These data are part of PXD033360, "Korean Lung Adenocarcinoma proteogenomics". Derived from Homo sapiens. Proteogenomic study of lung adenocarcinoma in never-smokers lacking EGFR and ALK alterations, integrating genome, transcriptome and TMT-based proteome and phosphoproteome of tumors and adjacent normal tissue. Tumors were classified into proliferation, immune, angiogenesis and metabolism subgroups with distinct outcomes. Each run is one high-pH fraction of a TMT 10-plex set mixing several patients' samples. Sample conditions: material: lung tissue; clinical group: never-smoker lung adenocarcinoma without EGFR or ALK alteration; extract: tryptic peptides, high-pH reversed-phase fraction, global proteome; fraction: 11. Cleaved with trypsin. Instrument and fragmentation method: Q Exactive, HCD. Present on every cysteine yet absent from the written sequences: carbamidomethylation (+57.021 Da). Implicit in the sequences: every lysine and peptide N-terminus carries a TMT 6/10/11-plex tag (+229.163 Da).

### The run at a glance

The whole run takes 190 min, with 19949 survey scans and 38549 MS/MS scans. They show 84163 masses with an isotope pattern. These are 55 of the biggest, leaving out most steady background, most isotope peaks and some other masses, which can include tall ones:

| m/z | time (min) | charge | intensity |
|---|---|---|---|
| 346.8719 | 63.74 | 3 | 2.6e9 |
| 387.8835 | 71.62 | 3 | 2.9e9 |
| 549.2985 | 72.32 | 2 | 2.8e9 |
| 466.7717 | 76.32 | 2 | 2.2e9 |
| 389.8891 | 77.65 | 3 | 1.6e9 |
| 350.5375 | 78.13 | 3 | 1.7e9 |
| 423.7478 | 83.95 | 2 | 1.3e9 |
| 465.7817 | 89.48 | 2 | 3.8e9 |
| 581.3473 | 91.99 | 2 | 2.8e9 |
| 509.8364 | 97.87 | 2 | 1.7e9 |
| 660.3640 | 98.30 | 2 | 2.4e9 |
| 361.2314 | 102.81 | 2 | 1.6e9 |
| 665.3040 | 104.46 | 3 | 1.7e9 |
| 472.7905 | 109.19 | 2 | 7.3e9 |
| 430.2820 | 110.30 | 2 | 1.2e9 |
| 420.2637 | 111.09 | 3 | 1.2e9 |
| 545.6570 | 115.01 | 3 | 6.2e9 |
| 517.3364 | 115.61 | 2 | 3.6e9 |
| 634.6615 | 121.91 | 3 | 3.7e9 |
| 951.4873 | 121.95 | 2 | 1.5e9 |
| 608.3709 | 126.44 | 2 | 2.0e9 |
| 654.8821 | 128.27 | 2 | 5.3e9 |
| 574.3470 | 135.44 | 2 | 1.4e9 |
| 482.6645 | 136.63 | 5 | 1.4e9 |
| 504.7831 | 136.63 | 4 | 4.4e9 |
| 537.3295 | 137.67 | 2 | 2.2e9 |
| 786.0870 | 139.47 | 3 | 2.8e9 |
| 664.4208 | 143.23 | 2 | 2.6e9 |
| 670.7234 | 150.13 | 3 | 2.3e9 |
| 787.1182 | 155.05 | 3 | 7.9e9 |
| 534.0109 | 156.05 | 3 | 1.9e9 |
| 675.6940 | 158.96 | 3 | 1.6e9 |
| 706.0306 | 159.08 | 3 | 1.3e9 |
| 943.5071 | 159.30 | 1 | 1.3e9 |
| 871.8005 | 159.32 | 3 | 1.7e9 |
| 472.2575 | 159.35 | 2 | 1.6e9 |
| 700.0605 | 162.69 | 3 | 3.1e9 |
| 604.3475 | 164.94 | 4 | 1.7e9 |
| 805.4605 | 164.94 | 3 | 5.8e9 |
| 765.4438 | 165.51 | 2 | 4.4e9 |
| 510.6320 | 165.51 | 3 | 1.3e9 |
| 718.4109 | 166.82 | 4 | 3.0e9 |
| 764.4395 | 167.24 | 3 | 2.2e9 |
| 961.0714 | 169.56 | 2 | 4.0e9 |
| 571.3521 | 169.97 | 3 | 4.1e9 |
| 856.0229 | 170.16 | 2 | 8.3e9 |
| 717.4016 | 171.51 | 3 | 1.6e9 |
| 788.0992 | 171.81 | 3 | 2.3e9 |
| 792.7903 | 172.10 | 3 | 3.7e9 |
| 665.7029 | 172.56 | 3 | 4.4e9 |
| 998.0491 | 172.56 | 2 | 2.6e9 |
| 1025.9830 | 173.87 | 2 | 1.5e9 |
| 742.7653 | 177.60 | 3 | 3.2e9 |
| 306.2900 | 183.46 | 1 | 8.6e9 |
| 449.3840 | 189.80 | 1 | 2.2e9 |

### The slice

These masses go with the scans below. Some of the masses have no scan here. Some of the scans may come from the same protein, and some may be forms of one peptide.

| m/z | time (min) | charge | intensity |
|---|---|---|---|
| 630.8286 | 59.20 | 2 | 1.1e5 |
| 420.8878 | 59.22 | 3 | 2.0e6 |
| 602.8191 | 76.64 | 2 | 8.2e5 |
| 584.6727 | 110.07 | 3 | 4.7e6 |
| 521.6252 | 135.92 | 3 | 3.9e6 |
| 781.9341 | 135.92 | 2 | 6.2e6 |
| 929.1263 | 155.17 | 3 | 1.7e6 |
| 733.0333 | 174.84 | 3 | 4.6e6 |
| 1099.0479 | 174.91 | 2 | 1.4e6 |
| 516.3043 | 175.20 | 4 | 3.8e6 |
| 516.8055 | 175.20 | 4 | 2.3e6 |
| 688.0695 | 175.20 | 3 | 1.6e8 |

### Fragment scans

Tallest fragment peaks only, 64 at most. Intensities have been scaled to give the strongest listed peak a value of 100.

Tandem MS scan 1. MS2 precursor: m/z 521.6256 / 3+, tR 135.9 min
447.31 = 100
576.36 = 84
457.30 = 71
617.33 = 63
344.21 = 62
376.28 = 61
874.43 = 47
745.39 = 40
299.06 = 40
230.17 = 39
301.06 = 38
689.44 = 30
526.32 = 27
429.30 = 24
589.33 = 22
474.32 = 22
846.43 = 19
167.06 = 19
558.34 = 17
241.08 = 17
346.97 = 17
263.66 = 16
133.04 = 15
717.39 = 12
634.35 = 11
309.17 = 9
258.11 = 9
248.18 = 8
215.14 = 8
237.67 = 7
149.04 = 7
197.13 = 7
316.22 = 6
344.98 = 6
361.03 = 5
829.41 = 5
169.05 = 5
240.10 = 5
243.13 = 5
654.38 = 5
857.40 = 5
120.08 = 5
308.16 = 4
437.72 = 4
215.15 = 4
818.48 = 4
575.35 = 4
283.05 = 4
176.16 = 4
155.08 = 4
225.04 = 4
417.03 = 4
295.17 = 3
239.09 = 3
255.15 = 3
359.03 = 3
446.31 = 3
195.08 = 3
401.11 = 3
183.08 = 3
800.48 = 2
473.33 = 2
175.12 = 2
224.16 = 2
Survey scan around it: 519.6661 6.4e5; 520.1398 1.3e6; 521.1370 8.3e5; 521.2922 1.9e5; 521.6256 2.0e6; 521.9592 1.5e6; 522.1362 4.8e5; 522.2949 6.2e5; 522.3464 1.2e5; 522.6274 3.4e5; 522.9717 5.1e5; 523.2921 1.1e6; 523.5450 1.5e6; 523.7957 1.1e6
Peptide: NLCQELEAK (almost certain)
Source protein: Rho GTPase-activating protein 18 (ARHGAP18, Q8N392)
Ions assigned:
mz,ion
376.28,y1
447.31,y2
224.16,y2++
576.36,y3
689.44,y4
818.48,y5
344.21,b1
457.30,b2
617.33,b3
745.39,b4
874.43,b5
558.34,y3-H2O
800.48,y5-H2O
857.40,b5-NH3
316.22,a1
429.30,a2
589.33,a3
717.39,a4
846.43,a5
215.14,int(EL-CO)
240.10,int(QE-H2O)
243.13,int(EL)
258.11,int(QE)
133.04,imm(C(cam))
230.17,tag ion

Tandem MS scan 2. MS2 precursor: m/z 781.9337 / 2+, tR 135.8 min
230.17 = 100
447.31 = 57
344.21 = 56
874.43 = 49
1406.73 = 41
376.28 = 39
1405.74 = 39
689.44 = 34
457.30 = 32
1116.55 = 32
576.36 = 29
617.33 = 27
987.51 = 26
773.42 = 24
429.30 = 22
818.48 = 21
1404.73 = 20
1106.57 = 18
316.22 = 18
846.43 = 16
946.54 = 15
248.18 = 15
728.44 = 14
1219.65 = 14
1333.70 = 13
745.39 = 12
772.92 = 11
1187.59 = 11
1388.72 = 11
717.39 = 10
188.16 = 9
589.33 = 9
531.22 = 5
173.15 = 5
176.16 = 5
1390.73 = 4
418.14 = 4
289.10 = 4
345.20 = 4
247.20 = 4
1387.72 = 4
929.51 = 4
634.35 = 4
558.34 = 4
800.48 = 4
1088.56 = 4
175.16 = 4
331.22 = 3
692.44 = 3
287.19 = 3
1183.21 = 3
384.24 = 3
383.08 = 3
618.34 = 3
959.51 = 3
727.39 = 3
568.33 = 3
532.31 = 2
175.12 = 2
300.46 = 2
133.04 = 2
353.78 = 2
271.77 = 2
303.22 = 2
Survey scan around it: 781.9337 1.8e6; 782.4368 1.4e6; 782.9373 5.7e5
The same neutral mass as scan 1, in a different charge state and at about the same time. Shared peaks include scan 1's b3, b4, b5, y1, y2, y3, y4 and y5.
Peptide: NLCQELEAK (almost certain)
Source protein: Rho GTPase-activating protein 18 (ARHGAP18, Q8N392)
Ions assigned:
mz,ion
376.28,y1
447.31,y2
576.36,y3
689.44,y4
818.48,y5
946.54,y6
1106.57,y7
1219.65,y8
344.21,b1
457.30,b2
617.33,b3
745.39,b4
874.43,b5
987.51,b6
1116.55,b7
1187.59,b8
558.34,y3-H2O
800.48,y5-H2O
929.51,y6-NH3
1088.56,y7-H2O
316.22,a1
429.30,a2
589.33,a3
717.39,a4
846.43,a5
959.51,a6
772.92,parent-H2O++
773.42,parent-NH3++
289.10,int(CQ)
418.14,int(CQE)
531.22,int(LCQE)
133.04,imm(C(cam))
230.17,tag ion

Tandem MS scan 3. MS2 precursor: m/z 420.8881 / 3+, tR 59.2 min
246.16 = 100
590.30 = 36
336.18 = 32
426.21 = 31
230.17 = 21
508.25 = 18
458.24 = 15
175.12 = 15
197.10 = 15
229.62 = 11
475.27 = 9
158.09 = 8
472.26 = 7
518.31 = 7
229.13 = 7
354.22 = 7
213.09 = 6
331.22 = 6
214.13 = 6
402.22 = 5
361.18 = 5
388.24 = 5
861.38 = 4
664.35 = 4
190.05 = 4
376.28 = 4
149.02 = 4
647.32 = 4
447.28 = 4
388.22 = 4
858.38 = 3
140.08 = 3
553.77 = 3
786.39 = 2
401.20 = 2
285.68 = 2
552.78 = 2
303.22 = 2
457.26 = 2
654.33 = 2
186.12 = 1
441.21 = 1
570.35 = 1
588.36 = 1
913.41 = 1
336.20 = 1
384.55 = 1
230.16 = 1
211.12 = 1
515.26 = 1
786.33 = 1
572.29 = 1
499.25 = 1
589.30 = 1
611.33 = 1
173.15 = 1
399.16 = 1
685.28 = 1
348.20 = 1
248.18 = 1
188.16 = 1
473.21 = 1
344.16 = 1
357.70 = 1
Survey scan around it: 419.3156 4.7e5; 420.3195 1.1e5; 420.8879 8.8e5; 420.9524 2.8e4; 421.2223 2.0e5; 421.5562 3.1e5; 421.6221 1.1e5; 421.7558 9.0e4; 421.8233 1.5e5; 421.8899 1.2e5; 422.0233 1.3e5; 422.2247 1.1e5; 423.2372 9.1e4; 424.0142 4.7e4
Peptide: TGSDGRPDAR (almost certain)
Source protein: Dipeptidyl peptidase 3 (DPP3, Q9NY33)
Ions assigned:
mz,ion
175.12,y1
246.16,y2
361.18,y3
458.24,y4
229.62,y4++
336.18,y6++
786.39,y7
331.22,b1
388.24,b2
475.27,b3
590.30,b4
647.32,b5
402.22,b6++
508.25,b8++
158.09,y1-NH3
229.13,y2-NH3
344.16,y3-NH3
441.21,y4-NH3
654.33,y6-NH3
913.41,y9-NH3
457.26,b3-H2O
572.29,b4-H2O
499.25,b8-H2O++
303.22,a1
447.28,a3
213.09,int(PD)
214.13,int(GR)
426.21,int(DGRP)
230.17,tag ion

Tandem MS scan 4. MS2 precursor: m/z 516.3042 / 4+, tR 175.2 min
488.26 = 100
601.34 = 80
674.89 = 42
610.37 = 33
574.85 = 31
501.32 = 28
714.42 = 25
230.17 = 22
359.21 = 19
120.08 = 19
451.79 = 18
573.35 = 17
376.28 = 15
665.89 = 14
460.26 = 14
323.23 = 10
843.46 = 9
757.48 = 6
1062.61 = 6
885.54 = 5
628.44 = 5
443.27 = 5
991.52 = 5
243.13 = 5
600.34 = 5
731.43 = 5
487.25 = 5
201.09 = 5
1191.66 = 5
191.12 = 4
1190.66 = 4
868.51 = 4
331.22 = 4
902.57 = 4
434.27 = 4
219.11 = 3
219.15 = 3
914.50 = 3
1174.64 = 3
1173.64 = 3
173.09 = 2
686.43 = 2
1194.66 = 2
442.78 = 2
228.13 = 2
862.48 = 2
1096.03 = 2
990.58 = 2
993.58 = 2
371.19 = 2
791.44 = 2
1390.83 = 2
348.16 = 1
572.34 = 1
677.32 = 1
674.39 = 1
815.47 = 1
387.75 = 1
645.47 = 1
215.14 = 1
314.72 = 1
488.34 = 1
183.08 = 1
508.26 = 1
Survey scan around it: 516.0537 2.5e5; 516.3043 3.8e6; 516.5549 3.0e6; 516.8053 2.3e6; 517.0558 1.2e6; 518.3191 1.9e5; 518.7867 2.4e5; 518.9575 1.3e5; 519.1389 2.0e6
Peptide: EEIIEAFVQELRK (almost certain)
Source protein: Vasodilator-stimulated phosphoprotein (VASP, P50552)
Ions assigned:
mz,ion
376.28,y1
645.47,y3
323.23,y3++
387.75,y4++
902.57,y5
451.79,y5++
501.32,y6++
574.85,y7++
610.37,y8++
674.89,y9++
731.43,y10++
359.21,b1
488.26,b2
601.34,b3
714.42,b4
843.46,b5
914.50,b6
628.44,y3-NH3
314.72,y3-NH3++
757.48,y4-NH3
885.54,y5-NH3
442.78,y5-H2O++
443.27,y5-NH3++
665.89,y9-H2O++
331.22,a1
460.26,a2
573.35,a3
686.43,a4
815.47,a5
173.09,int(EA-CO)
183.08,int(EA-H2O)
191.12,int(AF-CO)
201.09,int(EA)
215.14,int(EI-CO)
219.11,int(AF)
228.13,int(VQ)
243.13,int(EI)
348.16,int(EAF)
371.19,int(QEL)
120.08,imm(F)
230.17,tag ion

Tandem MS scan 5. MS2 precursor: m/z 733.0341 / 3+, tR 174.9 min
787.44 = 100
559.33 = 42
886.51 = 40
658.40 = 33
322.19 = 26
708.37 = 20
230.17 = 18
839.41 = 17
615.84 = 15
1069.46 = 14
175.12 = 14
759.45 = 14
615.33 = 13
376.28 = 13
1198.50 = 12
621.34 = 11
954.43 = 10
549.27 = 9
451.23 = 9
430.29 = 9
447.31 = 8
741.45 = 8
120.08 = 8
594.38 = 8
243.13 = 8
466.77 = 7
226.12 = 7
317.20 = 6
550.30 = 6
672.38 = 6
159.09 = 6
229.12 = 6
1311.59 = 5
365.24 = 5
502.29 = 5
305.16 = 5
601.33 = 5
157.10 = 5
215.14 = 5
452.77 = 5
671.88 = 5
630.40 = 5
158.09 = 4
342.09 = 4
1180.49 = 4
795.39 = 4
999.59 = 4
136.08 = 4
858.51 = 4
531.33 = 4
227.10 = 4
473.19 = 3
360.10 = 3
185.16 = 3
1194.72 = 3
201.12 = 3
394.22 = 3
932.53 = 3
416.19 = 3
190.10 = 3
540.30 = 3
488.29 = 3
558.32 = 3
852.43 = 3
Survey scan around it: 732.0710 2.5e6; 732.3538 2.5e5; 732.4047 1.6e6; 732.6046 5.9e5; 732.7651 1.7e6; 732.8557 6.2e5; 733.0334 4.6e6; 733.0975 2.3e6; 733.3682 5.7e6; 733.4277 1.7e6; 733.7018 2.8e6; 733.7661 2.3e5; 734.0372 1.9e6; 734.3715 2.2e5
Peptide: SLEVEVLEDDMSAVEFR (almost certain)
Source protein: BOS complex subunit NOMO1 (NOMO1, Q15155)
Ions assigned:
mz,ion
175.12,y1
322.19,y2
451.23,y3
226.12,y3++
550.30,y4
621.34,y5
708.37,y6
839.41,y7
954.43,y8
1069.46,y9
1198.50,y10
1311.59,y11
317.20,b1
430.29,b2
559.33,b3
658.40,b4
787.44,b5
886.51,b6
999.59,b7
158.09,y1-NH3
305.16,y2-NH3
1180.49,y10-H2O
531.33,a3
630.40,a4
759.45,a5
858.51,a6
201.12,int(EV-CO)
215.14,int(LE-CO)
229.12,int(EV)
243.13,int(LE)
342.09,int(EDD-H2O)
360.10,int(EDD)
473.19,int(LEDD)
120.08,imm(F)
230.17,tag ion

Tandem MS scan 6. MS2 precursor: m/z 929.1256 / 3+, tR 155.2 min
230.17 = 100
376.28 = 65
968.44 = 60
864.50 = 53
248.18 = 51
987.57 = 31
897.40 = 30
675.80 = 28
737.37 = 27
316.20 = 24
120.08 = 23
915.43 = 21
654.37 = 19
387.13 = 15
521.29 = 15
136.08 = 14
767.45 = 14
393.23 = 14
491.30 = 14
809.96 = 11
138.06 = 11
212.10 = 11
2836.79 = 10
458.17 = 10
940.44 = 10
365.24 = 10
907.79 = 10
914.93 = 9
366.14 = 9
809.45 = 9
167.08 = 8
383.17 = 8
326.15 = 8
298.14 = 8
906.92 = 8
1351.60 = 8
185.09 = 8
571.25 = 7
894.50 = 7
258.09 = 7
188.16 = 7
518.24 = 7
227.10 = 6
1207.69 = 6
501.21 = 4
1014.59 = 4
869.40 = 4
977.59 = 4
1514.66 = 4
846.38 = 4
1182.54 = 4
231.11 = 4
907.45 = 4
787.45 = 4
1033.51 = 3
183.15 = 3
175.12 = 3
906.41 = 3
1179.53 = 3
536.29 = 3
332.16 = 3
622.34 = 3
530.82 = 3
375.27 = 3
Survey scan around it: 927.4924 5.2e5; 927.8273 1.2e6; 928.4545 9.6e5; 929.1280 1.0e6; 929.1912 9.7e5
Peptide: YQTDCAPNNGYFM(+15.99)IPLYDK isolated at M+1 (more likely than not) or YQTDCAPNN(+0.98)GYFM(+15.99)IPLYDK (less likely)
Source protein: BOS complex subunit NOMO1 (NOMO1, Q15155) (or a close relative)
Ions assigned for the first candidate:
mz,ion
376.28,y1
491.30,y2
654.37,y3
767.45,y4
864.50,y5
977.59,y6
393.23,b1
521.29,b2
622.34,b3
737.37,b4
897.40,b5
968.44,b6
1179.53,b8
1207.69,y8-CH4SO
365.24,a1
869.40,a5
940.44,a6
907.45,parent-CH4SO+++
212.10,int(PN)
326.15,int(PNN)
383.17,int(PNNG)
571.25,int(YFM(+15.99)I)
120.08,imm(F)
136.08,imm(Y)
230.17,tag ion
907.79,parent-CH4SO+++ isotope

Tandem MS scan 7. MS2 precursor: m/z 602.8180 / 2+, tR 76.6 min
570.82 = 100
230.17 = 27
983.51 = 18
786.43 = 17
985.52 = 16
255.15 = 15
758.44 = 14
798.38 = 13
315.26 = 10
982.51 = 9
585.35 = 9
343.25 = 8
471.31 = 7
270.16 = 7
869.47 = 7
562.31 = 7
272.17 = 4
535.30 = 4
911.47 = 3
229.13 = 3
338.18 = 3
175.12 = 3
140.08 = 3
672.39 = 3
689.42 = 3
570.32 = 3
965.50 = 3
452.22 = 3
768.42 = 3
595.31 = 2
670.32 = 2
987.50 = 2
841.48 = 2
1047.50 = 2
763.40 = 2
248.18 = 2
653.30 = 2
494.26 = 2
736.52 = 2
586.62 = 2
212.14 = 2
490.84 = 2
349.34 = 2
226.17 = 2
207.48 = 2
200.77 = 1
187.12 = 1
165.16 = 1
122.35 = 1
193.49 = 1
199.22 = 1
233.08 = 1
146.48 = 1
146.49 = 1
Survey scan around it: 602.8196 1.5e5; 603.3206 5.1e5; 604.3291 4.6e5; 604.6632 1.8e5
Peptide: IQNSNM(+15.99)PR (almost certain)
Source protein: Guanylate-binding protein 4 (GBP4, Q96PP9)
Ions assigned:
mz,ion
175.12,y1
272.17,y2
343.25,b1
471.31,b2
585.35,b3
672.39,b4
786.43,b5
255.15,y2-NH3
670.32,y6-CH4SO
798.38,y7-CH4SO
768.42,b5-H2O
869.47,b6-CH4SO
315.26,a1
758.44,a5
570.82,parent-CH4SO++
230.17,tag ion

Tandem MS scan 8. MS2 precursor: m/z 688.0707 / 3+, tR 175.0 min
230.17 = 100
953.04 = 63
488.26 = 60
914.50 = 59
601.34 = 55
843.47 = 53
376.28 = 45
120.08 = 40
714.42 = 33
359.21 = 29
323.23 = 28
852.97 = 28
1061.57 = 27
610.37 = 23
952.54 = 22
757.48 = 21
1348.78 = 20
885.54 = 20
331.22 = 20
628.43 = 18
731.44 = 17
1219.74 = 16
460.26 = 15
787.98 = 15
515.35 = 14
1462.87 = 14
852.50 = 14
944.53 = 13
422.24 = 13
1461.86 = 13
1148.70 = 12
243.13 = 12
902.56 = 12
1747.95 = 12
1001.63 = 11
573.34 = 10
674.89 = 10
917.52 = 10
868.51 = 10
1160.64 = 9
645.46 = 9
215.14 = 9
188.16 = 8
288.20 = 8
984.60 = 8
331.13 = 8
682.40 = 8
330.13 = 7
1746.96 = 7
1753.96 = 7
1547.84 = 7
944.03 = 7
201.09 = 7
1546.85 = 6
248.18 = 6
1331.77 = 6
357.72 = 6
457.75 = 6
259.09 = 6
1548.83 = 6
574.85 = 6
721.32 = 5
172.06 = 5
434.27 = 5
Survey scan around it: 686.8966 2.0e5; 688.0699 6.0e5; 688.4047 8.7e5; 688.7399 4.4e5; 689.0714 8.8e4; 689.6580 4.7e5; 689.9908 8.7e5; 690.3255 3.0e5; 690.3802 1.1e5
Same neutral mass as scan 4, at another charge and at about the same time. Recurring here: scan 4's y1, y3, y3++, y5, y7++, y8++, y9++ and y10++.
Peptide: EEIIEAFVQELRK (almost certain)
Source protein: Vasodilator-stimulated phosphoprotein (VASP, P50552)
Ions assigned:
mz,ion
376.28,y1
645.46,y3
323.23,y3++
902.56,y5
1001.63,y6
1148.70,y7
574.85,y7++
1219.74,y8
610.37,y8++
1348.78,y9
674.89,y9++
1461.86,y10
731.44,y10++
787.98,y11++
852.50,y12++
359.21,b1
488.26,b2
601.34,b3
714.42,b4
843.47,b5
914.50,b6
1061.57,b7
1160.64,b8
515.35,y2-NH3
628.43,y3-NH3
757.48,y4-NH3
885.54,y5-NH3
984.60,y6-NH3
331.22,a1
460.26,a2
573.34,a3
682.40,parent-NH3+++
201.09,int(EA)
215.14,int(EI-CO)
243.13,int(EI)
120.08,imm(F)
230.17,tag ion
1462.87,y10 isotope

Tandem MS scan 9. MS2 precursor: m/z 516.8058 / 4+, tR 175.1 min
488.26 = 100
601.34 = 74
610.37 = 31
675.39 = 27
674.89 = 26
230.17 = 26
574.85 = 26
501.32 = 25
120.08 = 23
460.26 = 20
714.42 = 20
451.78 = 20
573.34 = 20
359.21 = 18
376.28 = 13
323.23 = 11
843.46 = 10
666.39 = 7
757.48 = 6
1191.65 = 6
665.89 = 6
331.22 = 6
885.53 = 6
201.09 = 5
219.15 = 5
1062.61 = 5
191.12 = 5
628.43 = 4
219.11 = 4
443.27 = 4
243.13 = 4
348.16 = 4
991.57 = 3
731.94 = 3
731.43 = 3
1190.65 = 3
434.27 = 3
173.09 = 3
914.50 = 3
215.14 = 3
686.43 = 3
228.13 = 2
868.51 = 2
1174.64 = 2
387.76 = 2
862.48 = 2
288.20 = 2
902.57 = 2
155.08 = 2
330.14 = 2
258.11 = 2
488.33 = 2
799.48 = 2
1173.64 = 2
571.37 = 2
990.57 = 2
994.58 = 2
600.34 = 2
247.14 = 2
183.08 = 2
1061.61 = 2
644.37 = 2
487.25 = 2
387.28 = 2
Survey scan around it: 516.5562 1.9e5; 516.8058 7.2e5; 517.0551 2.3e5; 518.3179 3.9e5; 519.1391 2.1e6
Peptide: EEIIEAFVQELRK isolated at M+2 (almost certain)
Source protein: Vasodilator-stimulated phosphoprotein (VASP, P50552)
Ions assigned:
mz,ion
376.28,y1
323.23,y3++
387.76,y4++
902.57,y5
451.78,y5++
501.32,y6++
574.85,y7++
610.37,y8++
674.89,y9++
731.43,y10++
359.21,b1
488.26,b2
601.34,b3
714.42,b4
843.46,b5
914.50,b6
628.43,y3-NH3
757.48,y4-NH3
885.53,y5-NH3
443.27,y5-NH3++
665.89,y9-H2O++
331.22,a1
460.26,a2
573.34,a3
686.43,a4
173.09,int(EA-CO)
183.08,int(EA-H2O)
191.12,int(AF-CO)
201.09,int(EA)
215.14,int(EI-CO)
219.11,int(AF)
219.15,int(FV-CO)
228.13,int(VQ)
243.13,int(EI)
247.14,int(FV)
258.11,int(QE)
330.14,int(EAF-H2O)
348.16,int(EAF)
120.08,imm(F)
230.17,tag ion
666.39,y9-H2O++ isotope
675.39,y9++ isotope
731.94,y10++ isotope

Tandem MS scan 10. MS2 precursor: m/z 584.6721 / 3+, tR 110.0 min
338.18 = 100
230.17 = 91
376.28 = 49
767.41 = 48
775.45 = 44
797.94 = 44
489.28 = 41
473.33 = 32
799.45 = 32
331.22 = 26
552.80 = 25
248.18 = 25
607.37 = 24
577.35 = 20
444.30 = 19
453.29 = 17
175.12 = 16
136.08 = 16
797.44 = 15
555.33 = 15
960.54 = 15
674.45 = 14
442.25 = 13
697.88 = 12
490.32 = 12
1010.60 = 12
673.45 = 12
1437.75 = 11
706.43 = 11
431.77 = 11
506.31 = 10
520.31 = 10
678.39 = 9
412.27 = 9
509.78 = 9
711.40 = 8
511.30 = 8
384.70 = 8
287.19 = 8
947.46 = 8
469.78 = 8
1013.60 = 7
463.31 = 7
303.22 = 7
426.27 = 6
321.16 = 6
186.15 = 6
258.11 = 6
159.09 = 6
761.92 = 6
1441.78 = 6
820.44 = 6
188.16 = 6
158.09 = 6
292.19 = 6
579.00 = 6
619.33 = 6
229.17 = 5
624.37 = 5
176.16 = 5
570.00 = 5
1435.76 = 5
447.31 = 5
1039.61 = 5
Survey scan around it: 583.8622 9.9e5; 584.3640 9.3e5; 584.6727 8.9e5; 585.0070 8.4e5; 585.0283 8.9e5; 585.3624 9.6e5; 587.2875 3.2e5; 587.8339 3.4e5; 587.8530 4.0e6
Peptide: TIYVRDPTSNK (almost certain)
Source protein: Tyrosine-protein kinase Lyn (LYN, P07948)
Ions assigned:
mz,ion
376.28,y1
490.32,y2
577.35,y3
678.39,y4
775.45,y5
711.40,y10++
331.22,b1
444.30,b2
607.37,b3
706.43,b4
431.77,b5++
489.28,b6++
960.54,b6-NH3
303.22,a1
579.00,parent-NH3+++
136.08,imm(Y)
230.17,tag ion

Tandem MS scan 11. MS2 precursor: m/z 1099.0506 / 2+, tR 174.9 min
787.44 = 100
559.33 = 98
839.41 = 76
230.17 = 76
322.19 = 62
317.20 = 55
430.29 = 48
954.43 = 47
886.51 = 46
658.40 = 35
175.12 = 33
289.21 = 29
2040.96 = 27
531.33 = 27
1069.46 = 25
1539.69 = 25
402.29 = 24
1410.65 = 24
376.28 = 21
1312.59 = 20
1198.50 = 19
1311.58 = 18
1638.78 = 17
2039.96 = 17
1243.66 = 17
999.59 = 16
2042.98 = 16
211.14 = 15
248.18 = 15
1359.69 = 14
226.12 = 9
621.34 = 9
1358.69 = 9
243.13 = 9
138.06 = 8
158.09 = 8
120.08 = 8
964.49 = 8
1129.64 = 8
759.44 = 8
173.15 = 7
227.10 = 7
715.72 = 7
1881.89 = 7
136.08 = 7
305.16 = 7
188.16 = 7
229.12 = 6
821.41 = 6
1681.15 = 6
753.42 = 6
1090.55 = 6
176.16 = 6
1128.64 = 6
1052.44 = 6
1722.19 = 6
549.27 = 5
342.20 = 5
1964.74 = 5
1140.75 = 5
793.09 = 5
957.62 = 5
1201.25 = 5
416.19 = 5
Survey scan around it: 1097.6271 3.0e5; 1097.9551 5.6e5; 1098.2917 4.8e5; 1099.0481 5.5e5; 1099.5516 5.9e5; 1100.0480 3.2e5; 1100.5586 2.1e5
The same neutral mass as scan 5, at another charge and at about the same time. Recurring here: that scan's y1, y2, y5, y7, y8, y9, y10 and y11.
Peptide: SLEVEVLEDDMSAVEFR (almost certain)
Source protein: BOS complex subunit NOMO1 (NOMO1, Q15155)
Ions assigned:
mz,ion
175.12,y1
322.19,y2
621.34,y5
839.41,y7
954.43,y8
1069.46,y9
1198.50,y10
1311.58,y11
1410.65,y12
1539.69,y13
1638.78,y14
317.20,b1
430.29,b2
559.33,b3
658.40,b4
787.44,b5
886.51,b6
999.59,b7
1128.64,b8
1243.66,b9
1358.69,b10
158.09,y1-NH3
305.16,y2-NH3
1052.44,y9-NH3
289.21,a1
402.29,a2
531.33,a3
759.44,a5
229.12,int(EV)
243.13,int(LE)
342.20,int(LEV)
120.08,imm(F)
230.17,tag ion
1129.64,b8 isotope
1312.59,y11 isotope
1359.69,b10 isotope

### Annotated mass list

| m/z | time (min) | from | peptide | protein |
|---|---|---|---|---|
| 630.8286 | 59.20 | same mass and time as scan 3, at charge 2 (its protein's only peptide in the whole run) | TGSDGRPDAR | DPP3 (rests on one peptide) |
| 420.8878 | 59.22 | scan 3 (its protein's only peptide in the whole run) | TGSDGRPDAR | DPP3 (rests on one peptide) |
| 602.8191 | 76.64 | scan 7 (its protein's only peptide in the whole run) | IQNSNM(+15.99)PR | GBP4 (rests on one peptide) |
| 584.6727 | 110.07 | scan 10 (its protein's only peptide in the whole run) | TIYVRDPTSNK | LYN (rests on one peptide) |
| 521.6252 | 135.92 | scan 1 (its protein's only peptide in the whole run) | NLCQELEAK | ARHGAP18 (rests on one peptide) |
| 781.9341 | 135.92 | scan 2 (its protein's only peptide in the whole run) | NLCQELEAK | ARHGAP18 (rests on one peptide) |
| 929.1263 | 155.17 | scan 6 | YQTDCAPNNGYFM(+15.99)IPLYDK isolated at M+1 (uncertain) | NOMO1 (or a close relative) |
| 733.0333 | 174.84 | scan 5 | SLEVEVLEDDMSAVEFR | NOMO1 |
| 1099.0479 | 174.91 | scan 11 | SLEVEVLEDDMSAVEFR | NOMO1 |
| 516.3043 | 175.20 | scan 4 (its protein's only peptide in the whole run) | EEIIEAFVQELRK | VASP (rests on one peptide) |
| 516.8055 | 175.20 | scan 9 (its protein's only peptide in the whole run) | EEIIEAFVQELRK isolated at M+2 | VASP (rests on one peptide) |
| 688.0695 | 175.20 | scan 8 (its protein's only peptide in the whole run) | EEIIEAFVQELRK | VASP (rests on one peptide) |

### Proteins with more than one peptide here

- Scans 5, 6 and 11: 2 peptides of BOS complex subunit NOMO1 (NOMO1, Q15155). These scans cover residues 67-85 and 570-586 of its 1222 residues. 1 of the peptides could also come from a close relative.